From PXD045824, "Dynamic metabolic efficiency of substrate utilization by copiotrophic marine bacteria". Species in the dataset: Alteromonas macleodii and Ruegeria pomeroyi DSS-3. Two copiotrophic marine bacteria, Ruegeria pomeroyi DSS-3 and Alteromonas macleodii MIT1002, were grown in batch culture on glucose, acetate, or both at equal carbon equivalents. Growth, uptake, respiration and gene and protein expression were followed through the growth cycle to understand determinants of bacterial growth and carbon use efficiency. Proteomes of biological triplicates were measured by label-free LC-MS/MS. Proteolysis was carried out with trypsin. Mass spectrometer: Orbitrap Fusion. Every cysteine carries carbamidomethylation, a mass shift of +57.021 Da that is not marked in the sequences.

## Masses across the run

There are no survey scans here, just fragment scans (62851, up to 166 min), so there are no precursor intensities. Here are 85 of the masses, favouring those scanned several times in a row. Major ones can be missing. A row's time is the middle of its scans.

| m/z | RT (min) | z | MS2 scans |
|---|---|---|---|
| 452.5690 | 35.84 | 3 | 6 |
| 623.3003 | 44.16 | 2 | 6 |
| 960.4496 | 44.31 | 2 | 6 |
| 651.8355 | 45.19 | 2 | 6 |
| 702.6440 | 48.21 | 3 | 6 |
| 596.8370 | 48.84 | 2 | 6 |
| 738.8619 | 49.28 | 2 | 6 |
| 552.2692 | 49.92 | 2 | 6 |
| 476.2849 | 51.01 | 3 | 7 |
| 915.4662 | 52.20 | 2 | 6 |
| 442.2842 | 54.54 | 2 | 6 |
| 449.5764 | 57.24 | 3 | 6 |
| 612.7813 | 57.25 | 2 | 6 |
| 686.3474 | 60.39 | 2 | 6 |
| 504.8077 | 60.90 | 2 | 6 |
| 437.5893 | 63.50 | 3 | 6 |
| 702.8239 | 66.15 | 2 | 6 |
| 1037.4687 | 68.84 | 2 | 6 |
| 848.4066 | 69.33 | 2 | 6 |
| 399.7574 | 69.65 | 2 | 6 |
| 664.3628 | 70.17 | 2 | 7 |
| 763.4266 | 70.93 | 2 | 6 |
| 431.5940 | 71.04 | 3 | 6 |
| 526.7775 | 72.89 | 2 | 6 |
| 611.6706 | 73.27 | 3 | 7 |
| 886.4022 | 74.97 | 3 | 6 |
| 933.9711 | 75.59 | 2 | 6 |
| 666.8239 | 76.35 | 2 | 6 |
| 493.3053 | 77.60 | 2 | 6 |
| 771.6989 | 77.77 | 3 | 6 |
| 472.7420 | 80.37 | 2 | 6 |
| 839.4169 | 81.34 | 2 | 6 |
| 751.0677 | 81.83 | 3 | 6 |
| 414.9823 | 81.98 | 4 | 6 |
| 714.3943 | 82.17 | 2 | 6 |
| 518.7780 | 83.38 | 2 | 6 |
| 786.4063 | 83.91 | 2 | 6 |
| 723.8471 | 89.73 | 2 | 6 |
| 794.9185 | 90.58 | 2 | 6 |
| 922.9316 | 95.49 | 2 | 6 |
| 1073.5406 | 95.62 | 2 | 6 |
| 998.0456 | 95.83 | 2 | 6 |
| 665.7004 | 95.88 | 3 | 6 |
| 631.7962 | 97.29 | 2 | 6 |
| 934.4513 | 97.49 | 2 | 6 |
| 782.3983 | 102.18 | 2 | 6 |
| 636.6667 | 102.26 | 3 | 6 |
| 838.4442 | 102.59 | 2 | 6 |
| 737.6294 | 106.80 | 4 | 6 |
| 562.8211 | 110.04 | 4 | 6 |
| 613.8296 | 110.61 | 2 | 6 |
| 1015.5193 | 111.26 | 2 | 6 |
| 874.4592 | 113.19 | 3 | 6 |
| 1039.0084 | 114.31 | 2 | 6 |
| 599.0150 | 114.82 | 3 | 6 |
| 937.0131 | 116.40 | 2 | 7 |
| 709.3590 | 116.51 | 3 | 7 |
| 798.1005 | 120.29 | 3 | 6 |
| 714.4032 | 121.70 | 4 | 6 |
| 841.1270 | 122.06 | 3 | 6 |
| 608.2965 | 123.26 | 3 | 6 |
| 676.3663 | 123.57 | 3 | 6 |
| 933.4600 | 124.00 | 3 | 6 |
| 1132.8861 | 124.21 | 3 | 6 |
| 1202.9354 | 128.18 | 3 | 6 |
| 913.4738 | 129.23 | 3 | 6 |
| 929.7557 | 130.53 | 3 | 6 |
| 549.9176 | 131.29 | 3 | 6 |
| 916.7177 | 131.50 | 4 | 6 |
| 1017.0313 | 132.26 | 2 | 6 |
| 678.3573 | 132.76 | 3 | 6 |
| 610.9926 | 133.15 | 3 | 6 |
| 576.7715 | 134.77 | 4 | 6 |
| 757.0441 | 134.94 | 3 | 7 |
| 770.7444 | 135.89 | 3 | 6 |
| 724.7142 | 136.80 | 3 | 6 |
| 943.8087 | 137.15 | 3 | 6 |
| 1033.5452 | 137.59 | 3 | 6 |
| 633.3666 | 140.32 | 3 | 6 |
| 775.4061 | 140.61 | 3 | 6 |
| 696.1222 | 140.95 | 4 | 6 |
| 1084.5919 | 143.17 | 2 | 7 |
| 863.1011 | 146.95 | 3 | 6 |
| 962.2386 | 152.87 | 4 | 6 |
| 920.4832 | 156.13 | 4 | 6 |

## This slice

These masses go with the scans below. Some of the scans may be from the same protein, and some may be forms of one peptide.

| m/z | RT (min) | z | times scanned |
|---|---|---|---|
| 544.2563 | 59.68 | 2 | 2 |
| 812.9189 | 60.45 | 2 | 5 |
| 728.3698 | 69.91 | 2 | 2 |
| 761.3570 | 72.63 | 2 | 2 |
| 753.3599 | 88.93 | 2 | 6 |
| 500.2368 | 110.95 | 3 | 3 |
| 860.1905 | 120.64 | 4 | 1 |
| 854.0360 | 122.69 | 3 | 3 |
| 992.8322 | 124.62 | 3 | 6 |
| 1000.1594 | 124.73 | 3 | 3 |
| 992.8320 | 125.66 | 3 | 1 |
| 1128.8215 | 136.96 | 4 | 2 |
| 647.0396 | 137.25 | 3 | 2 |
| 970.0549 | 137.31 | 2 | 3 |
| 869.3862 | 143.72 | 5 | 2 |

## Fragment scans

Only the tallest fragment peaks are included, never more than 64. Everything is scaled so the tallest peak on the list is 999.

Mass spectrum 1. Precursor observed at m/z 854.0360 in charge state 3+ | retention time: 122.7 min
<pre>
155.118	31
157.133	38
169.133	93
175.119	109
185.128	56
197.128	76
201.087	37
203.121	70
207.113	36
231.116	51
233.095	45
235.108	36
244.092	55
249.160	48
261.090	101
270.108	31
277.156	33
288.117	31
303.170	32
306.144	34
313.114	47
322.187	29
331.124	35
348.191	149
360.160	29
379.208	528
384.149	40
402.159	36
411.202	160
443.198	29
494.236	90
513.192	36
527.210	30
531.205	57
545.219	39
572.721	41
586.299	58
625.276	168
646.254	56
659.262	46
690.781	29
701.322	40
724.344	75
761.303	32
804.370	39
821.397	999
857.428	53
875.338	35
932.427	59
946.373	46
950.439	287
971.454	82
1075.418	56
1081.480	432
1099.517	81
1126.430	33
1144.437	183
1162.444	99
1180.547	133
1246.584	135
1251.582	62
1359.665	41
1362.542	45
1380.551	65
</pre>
Top candidate: GDASAEQTDAESFAVMEPVMDGFR - 99%
Fragment ions:
175.119 y1
322.187 y2
379.208 y3
494.236 y4
625.276 y5
724.344 y6
821.397 y7
411.202 y7++
950.439 y8
1081.480 y9
1180.547 y10
1251.582 y11
244.092 b3
331.124 b4
402.159 b5
531.205 b6
659.262 b7
875.338 b9
946.373 b10
1075.418 b11
1162.444 b12
1380.551 b14
804.370 y7-NH3
932.427 y8-H2O
313.114 b4-H2O
384.149 b5-H2O
513.192 b6-H2O
1144.437 b12-H2O
1362.542 b14-H2O
169.133 int(PV-CO)
197.128 int(PV)
201.087 int(AE)
203.121 int(VM-CO)
207.113 int(SF-CO)
231.116 int(VM)
233.095 int(ME-CO)
235.108 int(SF)
261.090 int(ME)
270.108 int(SAE-H2O)
288.117 int(SAE)
306.144 int(SFA)
360.160 int(VME)
443.198 int(PVMD)

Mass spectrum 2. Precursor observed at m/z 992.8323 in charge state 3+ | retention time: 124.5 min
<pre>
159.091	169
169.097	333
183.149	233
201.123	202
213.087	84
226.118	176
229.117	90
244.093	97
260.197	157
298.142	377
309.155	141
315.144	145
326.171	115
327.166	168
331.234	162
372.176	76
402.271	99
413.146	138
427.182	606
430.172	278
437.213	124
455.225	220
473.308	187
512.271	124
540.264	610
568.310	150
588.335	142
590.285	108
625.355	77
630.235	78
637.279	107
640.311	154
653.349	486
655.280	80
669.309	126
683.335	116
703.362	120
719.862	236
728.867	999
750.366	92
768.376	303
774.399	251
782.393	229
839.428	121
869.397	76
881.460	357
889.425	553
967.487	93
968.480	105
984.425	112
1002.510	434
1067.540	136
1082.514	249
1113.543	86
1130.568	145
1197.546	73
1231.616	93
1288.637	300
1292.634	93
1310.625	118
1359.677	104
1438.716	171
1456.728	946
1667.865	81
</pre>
Top candidate: EVPAEELIWQDPIPAGTQIDADDAAALK - 99%
Fragment ions:
260.197 y2
331.234 y3
402.271 y4
473.308 y5
588.335 y6
703.362 y7
774.399 y8
889.425 y9
1002.510 y10
1130.568 y11
1231.616 y12
1288.637 y13
1359.677 y14
1456.728 y15
728.867 y15++
229.117 b2
326.171 b3
768.376 b7
881.460 b8
1067.540 b9
1310.625 b11
1113.543 y11-NH3
1438.716 y15-H2O
719.862 y15-H2O++
637.279 b6-H2O
750.366 b7-H2O
201.123 a2
169.097 int(PA)
213.087 int(DP)
226.118 int(PAG)
244.093 int(QD)
298.142 int(PAE)
315.144 int(WQ)
327.166 int(PAGT)
372.176 int(EEL)
427.182 int(PAEE)
430.172 int(WQD)
455.225 int(PAGTQ)
540.264 int(PAEEL)
568.310 int(PAGTQI)
653.349 int(PAEELI)
159.091 W immonium

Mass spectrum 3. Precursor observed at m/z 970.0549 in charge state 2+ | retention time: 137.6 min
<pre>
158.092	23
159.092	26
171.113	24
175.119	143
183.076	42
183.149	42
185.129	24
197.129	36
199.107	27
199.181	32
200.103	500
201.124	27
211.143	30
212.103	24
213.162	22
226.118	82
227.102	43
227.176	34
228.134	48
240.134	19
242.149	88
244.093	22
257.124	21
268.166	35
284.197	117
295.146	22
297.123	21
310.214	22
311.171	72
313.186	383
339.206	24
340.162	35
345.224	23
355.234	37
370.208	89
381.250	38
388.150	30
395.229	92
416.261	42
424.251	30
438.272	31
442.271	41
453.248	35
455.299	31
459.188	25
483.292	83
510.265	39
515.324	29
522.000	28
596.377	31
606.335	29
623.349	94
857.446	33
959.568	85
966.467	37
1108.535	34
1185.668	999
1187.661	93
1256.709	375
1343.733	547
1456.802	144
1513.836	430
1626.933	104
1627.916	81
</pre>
Top candidate: AQLLGLSAPEMTVLVAGLR - 99%
Fragment ions:
175.119 y1
345.224 y3
416.261 y4
515.324 y5
959.568 y9
1185.668 y11
1256.709 y12
1343.733 y13
1456.802 y14
1513.836 y15
1626.933 y16
200.103 b2
313.186 b3
483.292 b5
596.377 b6
158.092 y1-NH3
183.076 b2-NH3
455.299 a5
171.113 int(LG)
199.107 int(PE-CO)
199.181 int(LL-CO)
201.124 int(LS)
227.102 int(PE)
227.176 int(LL)
228.134 int(VAG)
242.149 int(QL)
284.197 int(LLG)
355.234 int(QLL)
459.188 int(PEMT)

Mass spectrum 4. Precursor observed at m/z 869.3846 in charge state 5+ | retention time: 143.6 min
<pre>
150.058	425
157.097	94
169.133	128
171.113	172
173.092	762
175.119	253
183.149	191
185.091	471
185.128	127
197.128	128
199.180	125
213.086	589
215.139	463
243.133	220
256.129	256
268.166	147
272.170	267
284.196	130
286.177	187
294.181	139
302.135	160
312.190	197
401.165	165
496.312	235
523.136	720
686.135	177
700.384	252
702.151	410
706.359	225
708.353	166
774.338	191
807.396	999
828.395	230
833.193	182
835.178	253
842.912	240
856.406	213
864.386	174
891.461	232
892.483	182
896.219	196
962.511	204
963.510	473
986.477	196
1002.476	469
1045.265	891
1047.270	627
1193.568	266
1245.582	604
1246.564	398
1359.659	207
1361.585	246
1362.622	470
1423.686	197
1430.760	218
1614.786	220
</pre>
Top candidate: unidentified

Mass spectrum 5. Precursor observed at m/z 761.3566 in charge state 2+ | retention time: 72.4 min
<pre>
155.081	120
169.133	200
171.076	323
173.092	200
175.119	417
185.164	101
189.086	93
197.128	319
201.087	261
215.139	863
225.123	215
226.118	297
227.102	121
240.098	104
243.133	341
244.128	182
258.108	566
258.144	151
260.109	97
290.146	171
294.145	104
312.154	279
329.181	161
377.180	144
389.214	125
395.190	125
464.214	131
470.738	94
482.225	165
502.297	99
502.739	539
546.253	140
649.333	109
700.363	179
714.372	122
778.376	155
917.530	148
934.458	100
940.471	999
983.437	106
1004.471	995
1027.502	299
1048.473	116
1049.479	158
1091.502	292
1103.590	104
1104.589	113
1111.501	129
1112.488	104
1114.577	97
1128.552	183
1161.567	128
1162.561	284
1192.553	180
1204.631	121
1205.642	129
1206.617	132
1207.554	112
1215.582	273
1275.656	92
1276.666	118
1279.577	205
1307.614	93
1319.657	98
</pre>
Top candidate: ELSTSPEEM[+15.9949]LVDR - 99%
Fragment ions:
175.119 y1
290.146 y2
389.214 y3
502.297 y4
649.333 y5
778.376 y6
1004.471 y8
502.739 y8++
1091.502 y9
546.253 y9++
1192.553 y10
1279.577 y11
243.133 b2
714.372 y6-CH4SO
940.471 y8-CH4SO
470.738 y8-CH4SO++
1027.502 y9-CH4SO
1128.552 y10-CH4SO
1215.582 y11-CH4SO
225.123 b2-H2O
312.154 b3-H2O
215.139 a2

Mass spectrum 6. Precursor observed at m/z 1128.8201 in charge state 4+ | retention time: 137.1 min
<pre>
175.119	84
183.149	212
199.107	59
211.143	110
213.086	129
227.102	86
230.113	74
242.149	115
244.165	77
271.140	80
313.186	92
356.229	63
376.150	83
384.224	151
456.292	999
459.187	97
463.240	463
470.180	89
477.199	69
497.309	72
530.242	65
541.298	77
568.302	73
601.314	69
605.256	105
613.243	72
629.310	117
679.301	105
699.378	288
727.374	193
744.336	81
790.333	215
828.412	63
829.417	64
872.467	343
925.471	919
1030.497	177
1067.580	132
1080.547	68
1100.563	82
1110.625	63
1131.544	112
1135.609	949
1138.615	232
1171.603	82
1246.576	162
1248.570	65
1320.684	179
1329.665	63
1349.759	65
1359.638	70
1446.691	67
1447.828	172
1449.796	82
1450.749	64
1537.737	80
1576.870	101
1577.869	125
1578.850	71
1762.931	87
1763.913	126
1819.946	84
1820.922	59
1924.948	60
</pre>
Top candidate: no confident match

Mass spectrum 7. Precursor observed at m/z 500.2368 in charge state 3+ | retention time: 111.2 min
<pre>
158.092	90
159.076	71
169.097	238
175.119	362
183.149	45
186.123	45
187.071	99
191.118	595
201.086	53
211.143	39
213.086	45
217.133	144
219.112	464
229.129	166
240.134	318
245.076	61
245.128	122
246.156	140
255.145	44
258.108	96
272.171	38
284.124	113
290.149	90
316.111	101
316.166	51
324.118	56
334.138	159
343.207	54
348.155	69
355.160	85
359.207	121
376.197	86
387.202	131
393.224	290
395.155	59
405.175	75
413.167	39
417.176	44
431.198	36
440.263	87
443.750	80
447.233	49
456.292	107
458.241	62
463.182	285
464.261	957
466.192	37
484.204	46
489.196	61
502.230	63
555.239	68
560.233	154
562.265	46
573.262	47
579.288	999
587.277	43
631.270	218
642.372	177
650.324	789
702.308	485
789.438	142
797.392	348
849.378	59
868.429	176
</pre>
Top candidate: FAEDPAAFADAFAR - 99%
Fragment ions:
175.119 y1
246.156 y2
393.224 y3
464.261 y4
579.288 y5
290.149 y5++
650.324 y6
797.392 y7
868.429 y8
219.112 b2
348.155 b3
463.182 b4
560.233 b5
631.270 b6
702.308 b7
849.378 b8
158.092 y1-NH3
229.129 y2-NH3
376.197 y3-NH3
447.233 y4-NH3
562.265 y5-NH3
191.118 a2
159.076 int(AD-CO)
169.097 int(PA)
187.071 int(AD)
201.086 int(AE)
213.086 int(DP)
240.134 int(PAA)
245.076 int(ED)
258.108 int(ADA)
284.124 int(DPA)
316.111 int(AED)
334.138 int(FAD)
355.160 int(DPAA)
387.202 int(PAAF)
405.175 int(AFAD)
413.167 int(AEDP)
458.241 int(PAAFA)
573.262 int(PAAFAD)

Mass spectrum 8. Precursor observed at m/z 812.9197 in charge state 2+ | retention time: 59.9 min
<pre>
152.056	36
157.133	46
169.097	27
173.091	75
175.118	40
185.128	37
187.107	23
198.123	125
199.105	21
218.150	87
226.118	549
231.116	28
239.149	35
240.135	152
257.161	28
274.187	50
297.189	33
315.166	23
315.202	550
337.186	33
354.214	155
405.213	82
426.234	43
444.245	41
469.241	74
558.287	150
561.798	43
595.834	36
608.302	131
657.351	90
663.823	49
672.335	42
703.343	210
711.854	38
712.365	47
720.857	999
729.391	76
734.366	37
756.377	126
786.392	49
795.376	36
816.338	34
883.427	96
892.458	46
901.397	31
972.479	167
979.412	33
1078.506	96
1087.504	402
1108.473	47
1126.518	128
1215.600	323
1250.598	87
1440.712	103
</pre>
Top candidate: LAPQKDWEVNEPAK - 99%
Fragment ions:
218.150 y2
315.202 y3
444.245 y4
558.287 y5
657.351 y6
786.392 y7
972.479 y8
1087.504 y9
1215.600 y10
608.302 y10++
672.335 y11++
1440.712 y12
720.857 y12++
756.377 y13++
185.128 b2
426.234 y4-H2O
663.823 y11-NH3++
711.854 y12-H2O++
157.133 a2
169.097 int(AP)
198.123 int(PQ-CO)
226.118 int(PQ)
257.161 int(QK)
354.214 int(PQK)
469.241 int(PQKD)

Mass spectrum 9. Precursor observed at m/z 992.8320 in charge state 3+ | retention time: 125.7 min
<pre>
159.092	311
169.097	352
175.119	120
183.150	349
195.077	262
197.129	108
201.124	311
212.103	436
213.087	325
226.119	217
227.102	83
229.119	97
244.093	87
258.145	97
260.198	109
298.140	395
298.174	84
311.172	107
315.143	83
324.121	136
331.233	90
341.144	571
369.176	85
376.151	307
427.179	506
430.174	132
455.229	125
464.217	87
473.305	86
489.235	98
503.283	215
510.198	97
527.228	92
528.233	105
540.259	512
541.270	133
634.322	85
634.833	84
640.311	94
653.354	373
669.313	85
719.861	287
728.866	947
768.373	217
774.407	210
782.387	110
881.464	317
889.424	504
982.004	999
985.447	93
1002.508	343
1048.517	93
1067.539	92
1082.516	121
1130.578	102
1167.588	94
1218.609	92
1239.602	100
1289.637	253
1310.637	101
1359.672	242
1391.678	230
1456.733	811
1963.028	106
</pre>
The same precursor as scan 2. Shared peaks include that scan's y5, y8, y9, y10, y11, y14, y15 and y15++.
Top candidate: EVPAEELIWQDPIPAGTQIDADDAAALK - 98%
Fragment ions:
260.198 y2
331.233 y3
473.305 y5
774.407 y8
889.424 y9
1002.508 y10
1130.578 y11
1359.672 y14
1456.733 y15
728.866 y15++
1048.517 y20++
229.119 b2
768.373 b7
881.464 b8
1067.539 b9
1310.637 b11
719.861 y15-H2O++
201.124 a2
298.174 a3
226.119 int(PAG)
298.140 int(PAE)
341.144 int(QDP)
427.179 int(PAEE)
430.174 int(WQD)
527.228 int(WQDP)
653.354 int(PAEELI)
159.092 W immonium

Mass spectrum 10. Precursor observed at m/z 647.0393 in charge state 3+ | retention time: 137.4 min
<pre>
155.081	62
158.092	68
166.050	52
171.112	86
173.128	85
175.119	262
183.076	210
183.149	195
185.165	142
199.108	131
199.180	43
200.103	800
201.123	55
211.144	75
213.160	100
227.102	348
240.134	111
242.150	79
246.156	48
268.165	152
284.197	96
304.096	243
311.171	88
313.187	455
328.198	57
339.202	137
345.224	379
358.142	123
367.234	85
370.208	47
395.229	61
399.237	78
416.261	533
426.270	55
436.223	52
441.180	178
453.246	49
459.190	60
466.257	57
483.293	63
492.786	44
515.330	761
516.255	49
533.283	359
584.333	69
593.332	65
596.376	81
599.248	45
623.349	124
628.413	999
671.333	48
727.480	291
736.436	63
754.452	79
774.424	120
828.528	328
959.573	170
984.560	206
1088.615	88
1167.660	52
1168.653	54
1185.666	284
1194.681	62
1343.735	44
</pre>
Same neutral mass as scan 3, at another charge and at about the same time. Shared peaks include that scan's b6, y1, y3, y4, y5, y9, y11 and y13.
Top candidate: AQLLGLSAPEMTVLVAGLR - 99%
Fragment ions:
175.119 y1
345.224 y3
416.261 y4
515.330 y5
628.413 y6
727.480 y7
828.528 y8
959.573 y9
1088.615 y10
1185.666 y11
593.332 y11++
1343.735 y13
200.103 b2
313.187 b3
426.270 b4
483.293 b5
596.376 b6
754.452 b8
158.092 y1-NH3
328.198 y3-NH3
399.237 y4-NH3
1167.660 y11-H2O
584.333 y11-H2O++
183.076 b2-NH3
736.436 b8-H2O
171.112 int(LG)
173.128 int(LS-CO)
185.165 int(VL-CO)
199.108 int(PE-CO)
201.123 int(LS)
213.160 int(VL)
227.102 int(PE)
242.150 int(QL)
284.197 int(LLG)
358.142 int(PEM)
459.190 int(PEMT)
1168.653 y11-H2O iso1

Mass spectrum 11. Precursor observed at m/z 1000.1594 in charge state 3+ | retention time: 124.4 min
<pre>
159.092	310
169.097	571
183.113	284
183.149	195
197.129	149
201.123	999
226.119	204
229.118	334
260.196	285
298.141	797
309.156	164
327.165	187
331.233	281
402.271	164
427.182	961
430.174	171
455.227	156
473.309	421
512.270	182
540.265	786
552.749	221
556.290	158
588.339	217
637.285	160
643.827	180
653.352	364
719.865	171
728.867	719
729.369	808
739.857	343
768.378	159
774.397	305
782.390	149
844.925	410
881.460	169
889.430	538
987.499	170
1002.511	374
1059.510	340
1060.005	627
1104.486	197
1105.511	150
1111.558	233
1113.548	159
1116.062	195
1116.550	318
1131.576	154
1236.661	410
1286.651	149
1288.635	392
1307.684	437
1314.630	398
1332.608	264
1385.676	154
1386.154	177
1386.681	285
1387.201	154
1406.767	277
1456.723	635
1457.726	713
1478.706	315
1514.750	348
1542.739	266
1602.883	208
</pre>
Compared with scan 2, the neutral mass is about 21.98 Da heavier. Shared peaks include that scan's y5, y6, y8, y9, y10, y13, y15 and y15++. Moved by the same mass: that scan's b11 to 1332.608.
Top candidate: EVPAEELIWQDPIPAGTQIDADDAAALK, carrying a sodium ion in place of a proton (+21.982 Da) at an undetermined site - 90%
Fragment ions:
260.196 y2
331.233 y3
402.271 y4
473.309 y5
588.339 y6
774.397 y8
889.430 y9
1002.511 y10
1288.635 y13
1456.723 y15
728.867 y15++
1059.510 y20++
1116.062 y21++
1385.676 y26++
229.118 b2
768.378 b7
881.460 b8
1332.608 b11
1542.739 b13
1113.548 y11-NH3
719.865 y15-H2O++
637.285 b6-H2O
201.123 a2
1514.750 a13
226.119 int(PAG)
298.141 int(PAE)
327.165 int(PAGT)
427.182 int(PAEE)
455.227 int(PAGTQ)
540.265 int(PAEEL)
653.352 int(PAEELI)
159.092 W immonium
729.369 y15++ iso1
1060.005 y20++ iso1
1457.726 y15 iso1

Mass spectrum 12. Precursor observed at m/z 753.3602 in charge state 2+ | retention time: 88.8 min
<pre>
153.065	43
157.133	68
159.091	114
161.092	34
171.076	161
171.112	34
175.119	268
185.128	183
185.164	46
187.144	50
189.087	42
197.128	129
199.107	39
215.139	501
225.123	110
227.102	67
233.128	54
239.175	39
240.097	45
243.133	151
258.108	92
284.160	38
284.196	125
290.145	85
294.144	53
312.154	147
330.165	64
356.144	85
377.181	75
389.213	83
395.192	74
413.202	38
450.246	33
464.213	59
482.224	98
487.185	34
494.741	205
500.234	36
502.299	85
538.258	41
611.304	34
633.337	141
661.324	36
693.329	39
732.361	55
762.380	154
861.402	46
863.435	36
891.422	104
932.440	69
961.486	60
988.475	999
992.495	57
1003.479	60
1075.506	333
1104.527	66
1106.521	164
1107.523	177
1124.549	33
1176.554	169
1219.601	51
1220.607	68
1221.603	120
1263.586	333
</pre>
Compared with scan 5, this peptide measures about 15.99 Da lighter. Recurring here: that scan's b2, y1, y2, y3 and y4. Moved by the same mass, divided by the ion's charge: scan 5's y5 to 633.337, y6 to 762.380, y8 to 988.475, y8++ to 494.741, y9 to 1075.506.
Top candidate: ELSTSPEEMLVDR - 99%
Fragment ions:
175.119 y1
290.145 y2
389.213 y3
502.299 y4
633.337 y5
762.380 y6
891.422 y7
988.475 y8
494.741 y8++
1075.506 y9
538.258 y9++
1176.554 y10
1263.586 y11
243.133 b2
330.165 b3
225.123 b2-H2O
312.154 b3-H2O
413.202 b4-H2O
500.234 b5-H2O
215.139 a2
161.092 int(ST-CO)
171.076 int(ST-H2O)
189.087 int(ST)
199.107 int(PE-CO)
227.102 int(PE)
356.144 int(PEE)
487.185 int(PEEM)
Probably mixed in: ALVIDGAAVNEGFAR [z=2] - b2 185.128, b3 284.196, y4 450.246, y6 693.329, y8 863.435, y11 1106.521, y12 1219.601

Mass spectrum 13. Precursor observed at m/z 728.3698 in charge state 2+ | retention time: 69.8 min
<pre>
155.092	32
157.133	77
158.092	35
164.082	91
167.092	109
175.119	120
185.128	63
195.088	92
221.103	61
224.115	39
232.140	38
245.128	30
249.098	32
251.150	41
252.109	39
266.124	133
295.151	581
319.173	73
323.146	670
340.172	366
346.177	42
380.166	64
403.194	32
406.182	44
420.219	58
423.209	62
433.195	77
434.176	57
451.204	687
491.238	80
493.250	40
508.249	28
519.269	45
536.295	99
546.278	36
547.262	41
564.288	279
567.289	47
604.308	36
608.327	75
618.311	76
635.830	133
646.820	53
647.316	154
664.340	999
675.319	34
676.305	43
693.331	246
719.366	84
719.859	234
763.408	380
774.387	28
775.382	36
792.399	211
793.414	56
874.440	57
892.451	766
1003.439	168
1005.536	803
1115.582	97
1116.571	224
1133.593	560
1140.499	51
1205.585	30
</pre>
Top candidate: AGGHQIEVPFTSGR - 99%
Fragment ions:
175.119 y1
232.140 y2
319.173 y3
420.219 y4
567.289 y5
664.340 y6
763.408 y7
892.451 y8
1005.536 y9
1133.593 y10
635.830 y11++
323.146 b4
451.204 b5
564.288 b6
693.331 b7
792.399 b8
403.194 y4-NH3
647.316 y6-NH3
874.440 y8-H2O
1115.582 y10-H2O
1116.571 y10-NH3
433.195 b5-H2O
434.176 b5-NH3
546.278 b6-H2O
547.262 b6-NH3
675.319 b7-H2O
676.305 b7-NH3
774.387 b8-H2O
158.092 a3
295.151 a4
423.209 a5
536.295 a6
719.366 prec-H2O++
719.859 prec-NH3++
167.092 int(GH-CO)
195.088 int(GH)
245.128 int(PF)
252.109 int(GGH)
266.124 int(HQ)
346.177 int(PFT)
380.166 int(GGHQ)
508.249 int(HQIE)

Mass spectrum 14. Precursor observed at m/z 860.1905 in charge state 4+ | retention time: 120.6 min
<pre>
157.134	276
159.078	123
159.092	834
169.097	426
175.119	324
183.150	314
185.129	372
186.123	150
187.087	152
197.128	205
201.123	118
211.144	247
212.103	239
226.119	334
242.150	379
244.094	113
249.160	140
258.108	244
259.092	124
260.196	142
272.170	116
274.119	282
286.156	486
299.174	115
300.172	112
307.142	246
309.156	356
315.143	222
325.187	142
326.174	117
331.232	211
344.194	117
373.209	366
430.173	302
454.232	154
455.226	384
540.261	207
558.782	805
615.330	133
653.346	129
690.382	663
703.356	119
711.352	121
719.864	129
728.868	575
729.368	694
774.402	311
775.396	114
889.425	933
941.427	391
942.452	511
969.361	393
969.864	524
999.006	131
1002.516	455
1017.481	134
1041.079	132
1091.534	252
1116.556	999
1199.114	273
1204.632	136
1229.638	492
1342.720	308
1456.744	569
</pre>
Against scan 2, the neutral mass is about 461.26 Da heavier. Shared peaks include scan 2's y2, y3, y7, y8, y9, y10, y15 and y15++. Shifted by that mass: that scan's b2 to 690.382 (b6 here), b7 to 1229.638 (b11 here), b8 to 1342.720 (b12 here).
Top candidate: YLGKEVPAEELIWQDPIPAGTQIDADDAAALK - 90%
Fragment ions:
260.196 y2
331.232 y3
703.356 y7
774.402 y8
889.425 y9
1002.516 y10
1456.744 y15
728.868 y15++
690.382 b6
1116.556 b10
558.782 b10++
1229.638 b11
615.330 b11++
1342.720 b12
286.156 y6-NH3++
719.864 y15-H2O++
249.160 a2
157.134 int(AL-CO)
159.078 int(GT)
169.097 int(PA)
183.150 int(PI-CO)
185.129 int(AL)
186.123 int(GK)
197.128 int(VP)
211.144 int(PI)
226.119 int(PAG)
242.150 int(QI)
244.094 int(QD)
258.108 int(DAA)
259.092 int(EE)
300.172 int(IW)
315.143 int(WQ)
430.173 int(WQD)
454.232 int(QDPI)
455.226 int(PAGTQ)
653.346 int(PAEELI)
159.092 W immonium
729.368 y15++ iso1

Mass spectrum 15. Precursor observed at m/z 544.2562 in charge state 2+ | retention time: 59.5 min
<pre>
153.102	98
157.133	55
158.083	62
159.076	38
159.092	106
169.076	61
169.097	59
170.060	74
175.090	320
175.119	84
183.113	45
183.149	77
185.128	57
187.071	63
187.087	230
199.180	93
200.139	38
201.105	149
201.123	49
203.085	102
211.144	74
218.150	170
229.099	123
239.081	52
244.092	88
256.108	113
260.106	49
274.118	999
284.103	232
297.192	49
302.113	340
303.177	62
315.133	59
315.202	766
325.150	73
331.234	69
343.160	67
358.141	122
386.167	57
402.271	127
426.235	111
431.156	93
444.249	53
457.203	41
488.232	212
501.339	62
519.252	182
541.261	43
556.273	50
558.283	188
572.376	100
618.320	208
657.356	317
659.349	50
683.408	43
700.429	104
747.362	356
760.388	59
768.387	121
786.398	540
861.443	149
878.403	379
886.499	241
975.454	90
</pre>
Compared with scan 8, this peptide measures about 537.33 Da lighter. Recurring here: scan 8's y2, y3, y4, y5, y6 and y7.
Top candidate: DWEVNEPAK - 99%
Fragment ions:
218.150 y2
315.202 y3
444.249 y4
558.283 y5
657.356 y6
786.398 y7
302.113 b2
431.156 b3
200.139 y2-H2O
201.123 y2-NH3
297.192 y3-H2O
426.235 y4-H2O
541.261 y5-NH3
768.387 y7-H2O
284.103 b2-H2O
274.118 a2
169.097 int(PA)
244.092 int(NE)
325.150 int(EVN-H2O)
343.160 int(EVN)
159.092 W immonium
Probably mixed in: AMGEQAVALAK [z=2] - b2 203.085, b3 260.106, y3 331.234, y4 402.271, y5 501.339, y6 572.376, y9 886.499

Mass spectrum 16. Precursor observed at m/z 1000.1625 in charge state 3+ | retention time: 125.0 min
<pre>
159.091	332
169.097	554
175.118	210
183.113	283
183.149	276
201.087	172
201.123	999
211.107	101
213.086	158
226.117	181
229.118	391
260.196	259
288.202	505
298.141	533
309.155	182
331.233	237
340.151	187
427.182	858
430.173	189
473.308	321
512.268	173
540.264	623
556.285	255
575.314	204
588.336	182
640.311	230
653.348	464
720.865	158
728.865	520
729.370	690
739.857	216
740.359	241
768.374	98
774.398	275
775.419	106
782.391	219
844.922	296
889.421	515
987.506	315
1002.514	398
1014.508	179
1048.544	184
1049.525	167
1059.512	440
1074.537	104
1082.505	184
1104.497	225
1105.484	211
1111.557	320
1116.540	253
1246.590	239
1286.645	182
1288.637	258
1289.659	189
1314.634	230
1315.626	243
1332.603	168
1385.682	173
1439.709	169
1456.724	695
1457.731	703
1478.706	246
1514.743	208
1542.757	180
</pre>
Top candidate: EVPAEELIWQDPIPAGTQIDADDAAALK and a sodium ion in place of a proton (+21.982 Da), position not fixed by the fragments - 40%
Fragment ions:
260.196 y2
331.233 y3
473.308 y5
588.336 y6
774.398 y8
889.421 y9
1002.514 y10
1288.637 y13
1456.724 y15
728.865 y15++
1059.512 y20++
1385.682 y26++
229.118 b2
768.374 b7
1332.603 b11
1542.757 b13
1439.709 y15-NH3
211.107 b2-H2O
1049.525 b9-H2O
201.123 a2
1514.743 a13
226.117 int(PAG)
298.141 int(PAE)
427.182 int(PAEE)
540.264 int(PAEEL)
653.348 int(PAEELI)
159.091 W immonium
729.370 y15++ iso1
1457.731 y15 iso1

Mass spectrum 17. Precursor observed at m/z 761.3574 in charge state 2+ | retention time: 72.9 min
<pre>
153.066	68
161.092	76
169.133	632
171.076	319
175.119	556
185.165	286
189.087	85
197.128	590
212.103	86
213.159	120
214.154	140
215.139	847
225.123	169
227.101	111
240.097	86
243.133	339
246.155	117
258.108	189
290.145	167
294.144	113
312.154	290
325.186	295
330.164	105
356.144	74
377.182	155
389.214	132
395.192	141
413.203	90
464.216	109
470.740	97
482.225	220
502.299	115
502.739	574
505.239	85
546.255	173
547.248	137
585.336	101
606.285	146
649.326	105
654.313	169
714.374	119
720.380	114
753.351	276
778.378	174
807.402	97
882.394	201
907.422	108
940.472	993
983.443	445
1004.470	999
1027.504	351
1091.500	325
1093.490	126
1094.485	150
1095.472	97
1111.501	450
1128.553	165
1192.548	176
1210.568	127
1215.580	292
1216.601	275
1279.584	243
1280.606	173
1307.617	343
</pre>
The same precursor as scan 5. Recurring here: that scan's y5, y6, y8, y8++, y9, y9++, y10 and y11.
Top candidate: ELSTSPEEM[+15.9949]LVDR - 99%
Fragment ions:
175.119 y1
290.145 y2
389.214 y3
502.299 y4
649.326 y5
778.378 y6
907.422 y7
1004.470 y8
502.739 y8++
1091.500 y9
546.255 y9++
1192.548 y10
1279.584 y11
243.133 b2
330.164 b3
585.336 y5-CH4SO
714.374 y6-CH4SO
940.472 y8-CH4SO
470.740 y8-CH4SO++
1027.504 y9-CH4SO
1128.553 y10-CH4SO
1215.580 y11-CH4SO
225.123 b2-H2O
312.154 b3-H2O
413.203 b4-H2O
215.139 a2
356.144 int(PEE)
Probably mixed in: IVPVQTEFTNSER [z=2] - b2 213.159, y4 505.239, y5 606.285, y6 753.351, y7 882.394, y8 983.443, y9 1111.501, y10 1210.568, y11 1307.617

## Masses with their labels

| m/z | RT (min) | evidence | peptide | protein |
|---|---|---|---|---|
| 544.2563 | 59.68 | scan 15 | DWEVNEPAK | katG |
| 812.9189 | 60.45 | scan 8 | LAPQKDWEVNEPAK | katG |
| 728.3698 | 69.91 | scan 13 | AGGHQIEVPFTSGR | katG |
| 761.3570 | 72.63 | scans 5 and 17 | ELSTSPEEM[+15.9949]LVDR | katG |
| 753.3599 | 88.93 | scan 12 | ELSTSPEEMLVDR | katG |
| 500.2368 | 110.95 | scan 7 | FAEDPAAFADAFAR | katG |
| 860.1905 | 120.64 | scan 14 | YLGKEVPAEELIWQDPIPAGTQIDADDAAALK | katG |
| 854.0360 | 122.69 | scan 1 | GDASAEQTDAESFAVMEPVMDGFR | katG |
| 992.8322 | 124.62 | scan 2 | EVPAEELIWQDPIPAGTQIDADDAAALK | katG |
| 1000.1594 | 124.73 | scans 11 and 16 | EVPAEELIWQDPIPAGTQIDADDAAALK, carrying a sodium ion in place of a proton (+21.982 Da) at an undetermined site | katG |
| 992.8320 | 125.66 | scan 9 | EVPAEELIWQDPIPAGTQIDADDAAALK | katG |
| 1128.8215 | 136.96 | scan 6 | not assigned | - |
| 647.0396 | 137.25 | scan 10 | AQLLGLSAPEMTVLVAGLR | katG |
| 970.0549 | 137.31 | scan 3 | AQLLGLSAPEMTVLVAGLR | katG |
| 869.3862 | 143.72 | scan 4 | not assigned | - |

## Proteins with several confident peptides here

- Scans 1, 2, 3, 5, 7, 8, 9, 10, 11, 12, 13, 14, 15 and 17: 9 peptides of Catalase-peroxidase (katG, Q5LLG6). These scans cover residues 395-408, 424-455, 495-508, 550-587 and 593-624 of its 731 residues. Scan 16 may belong here too.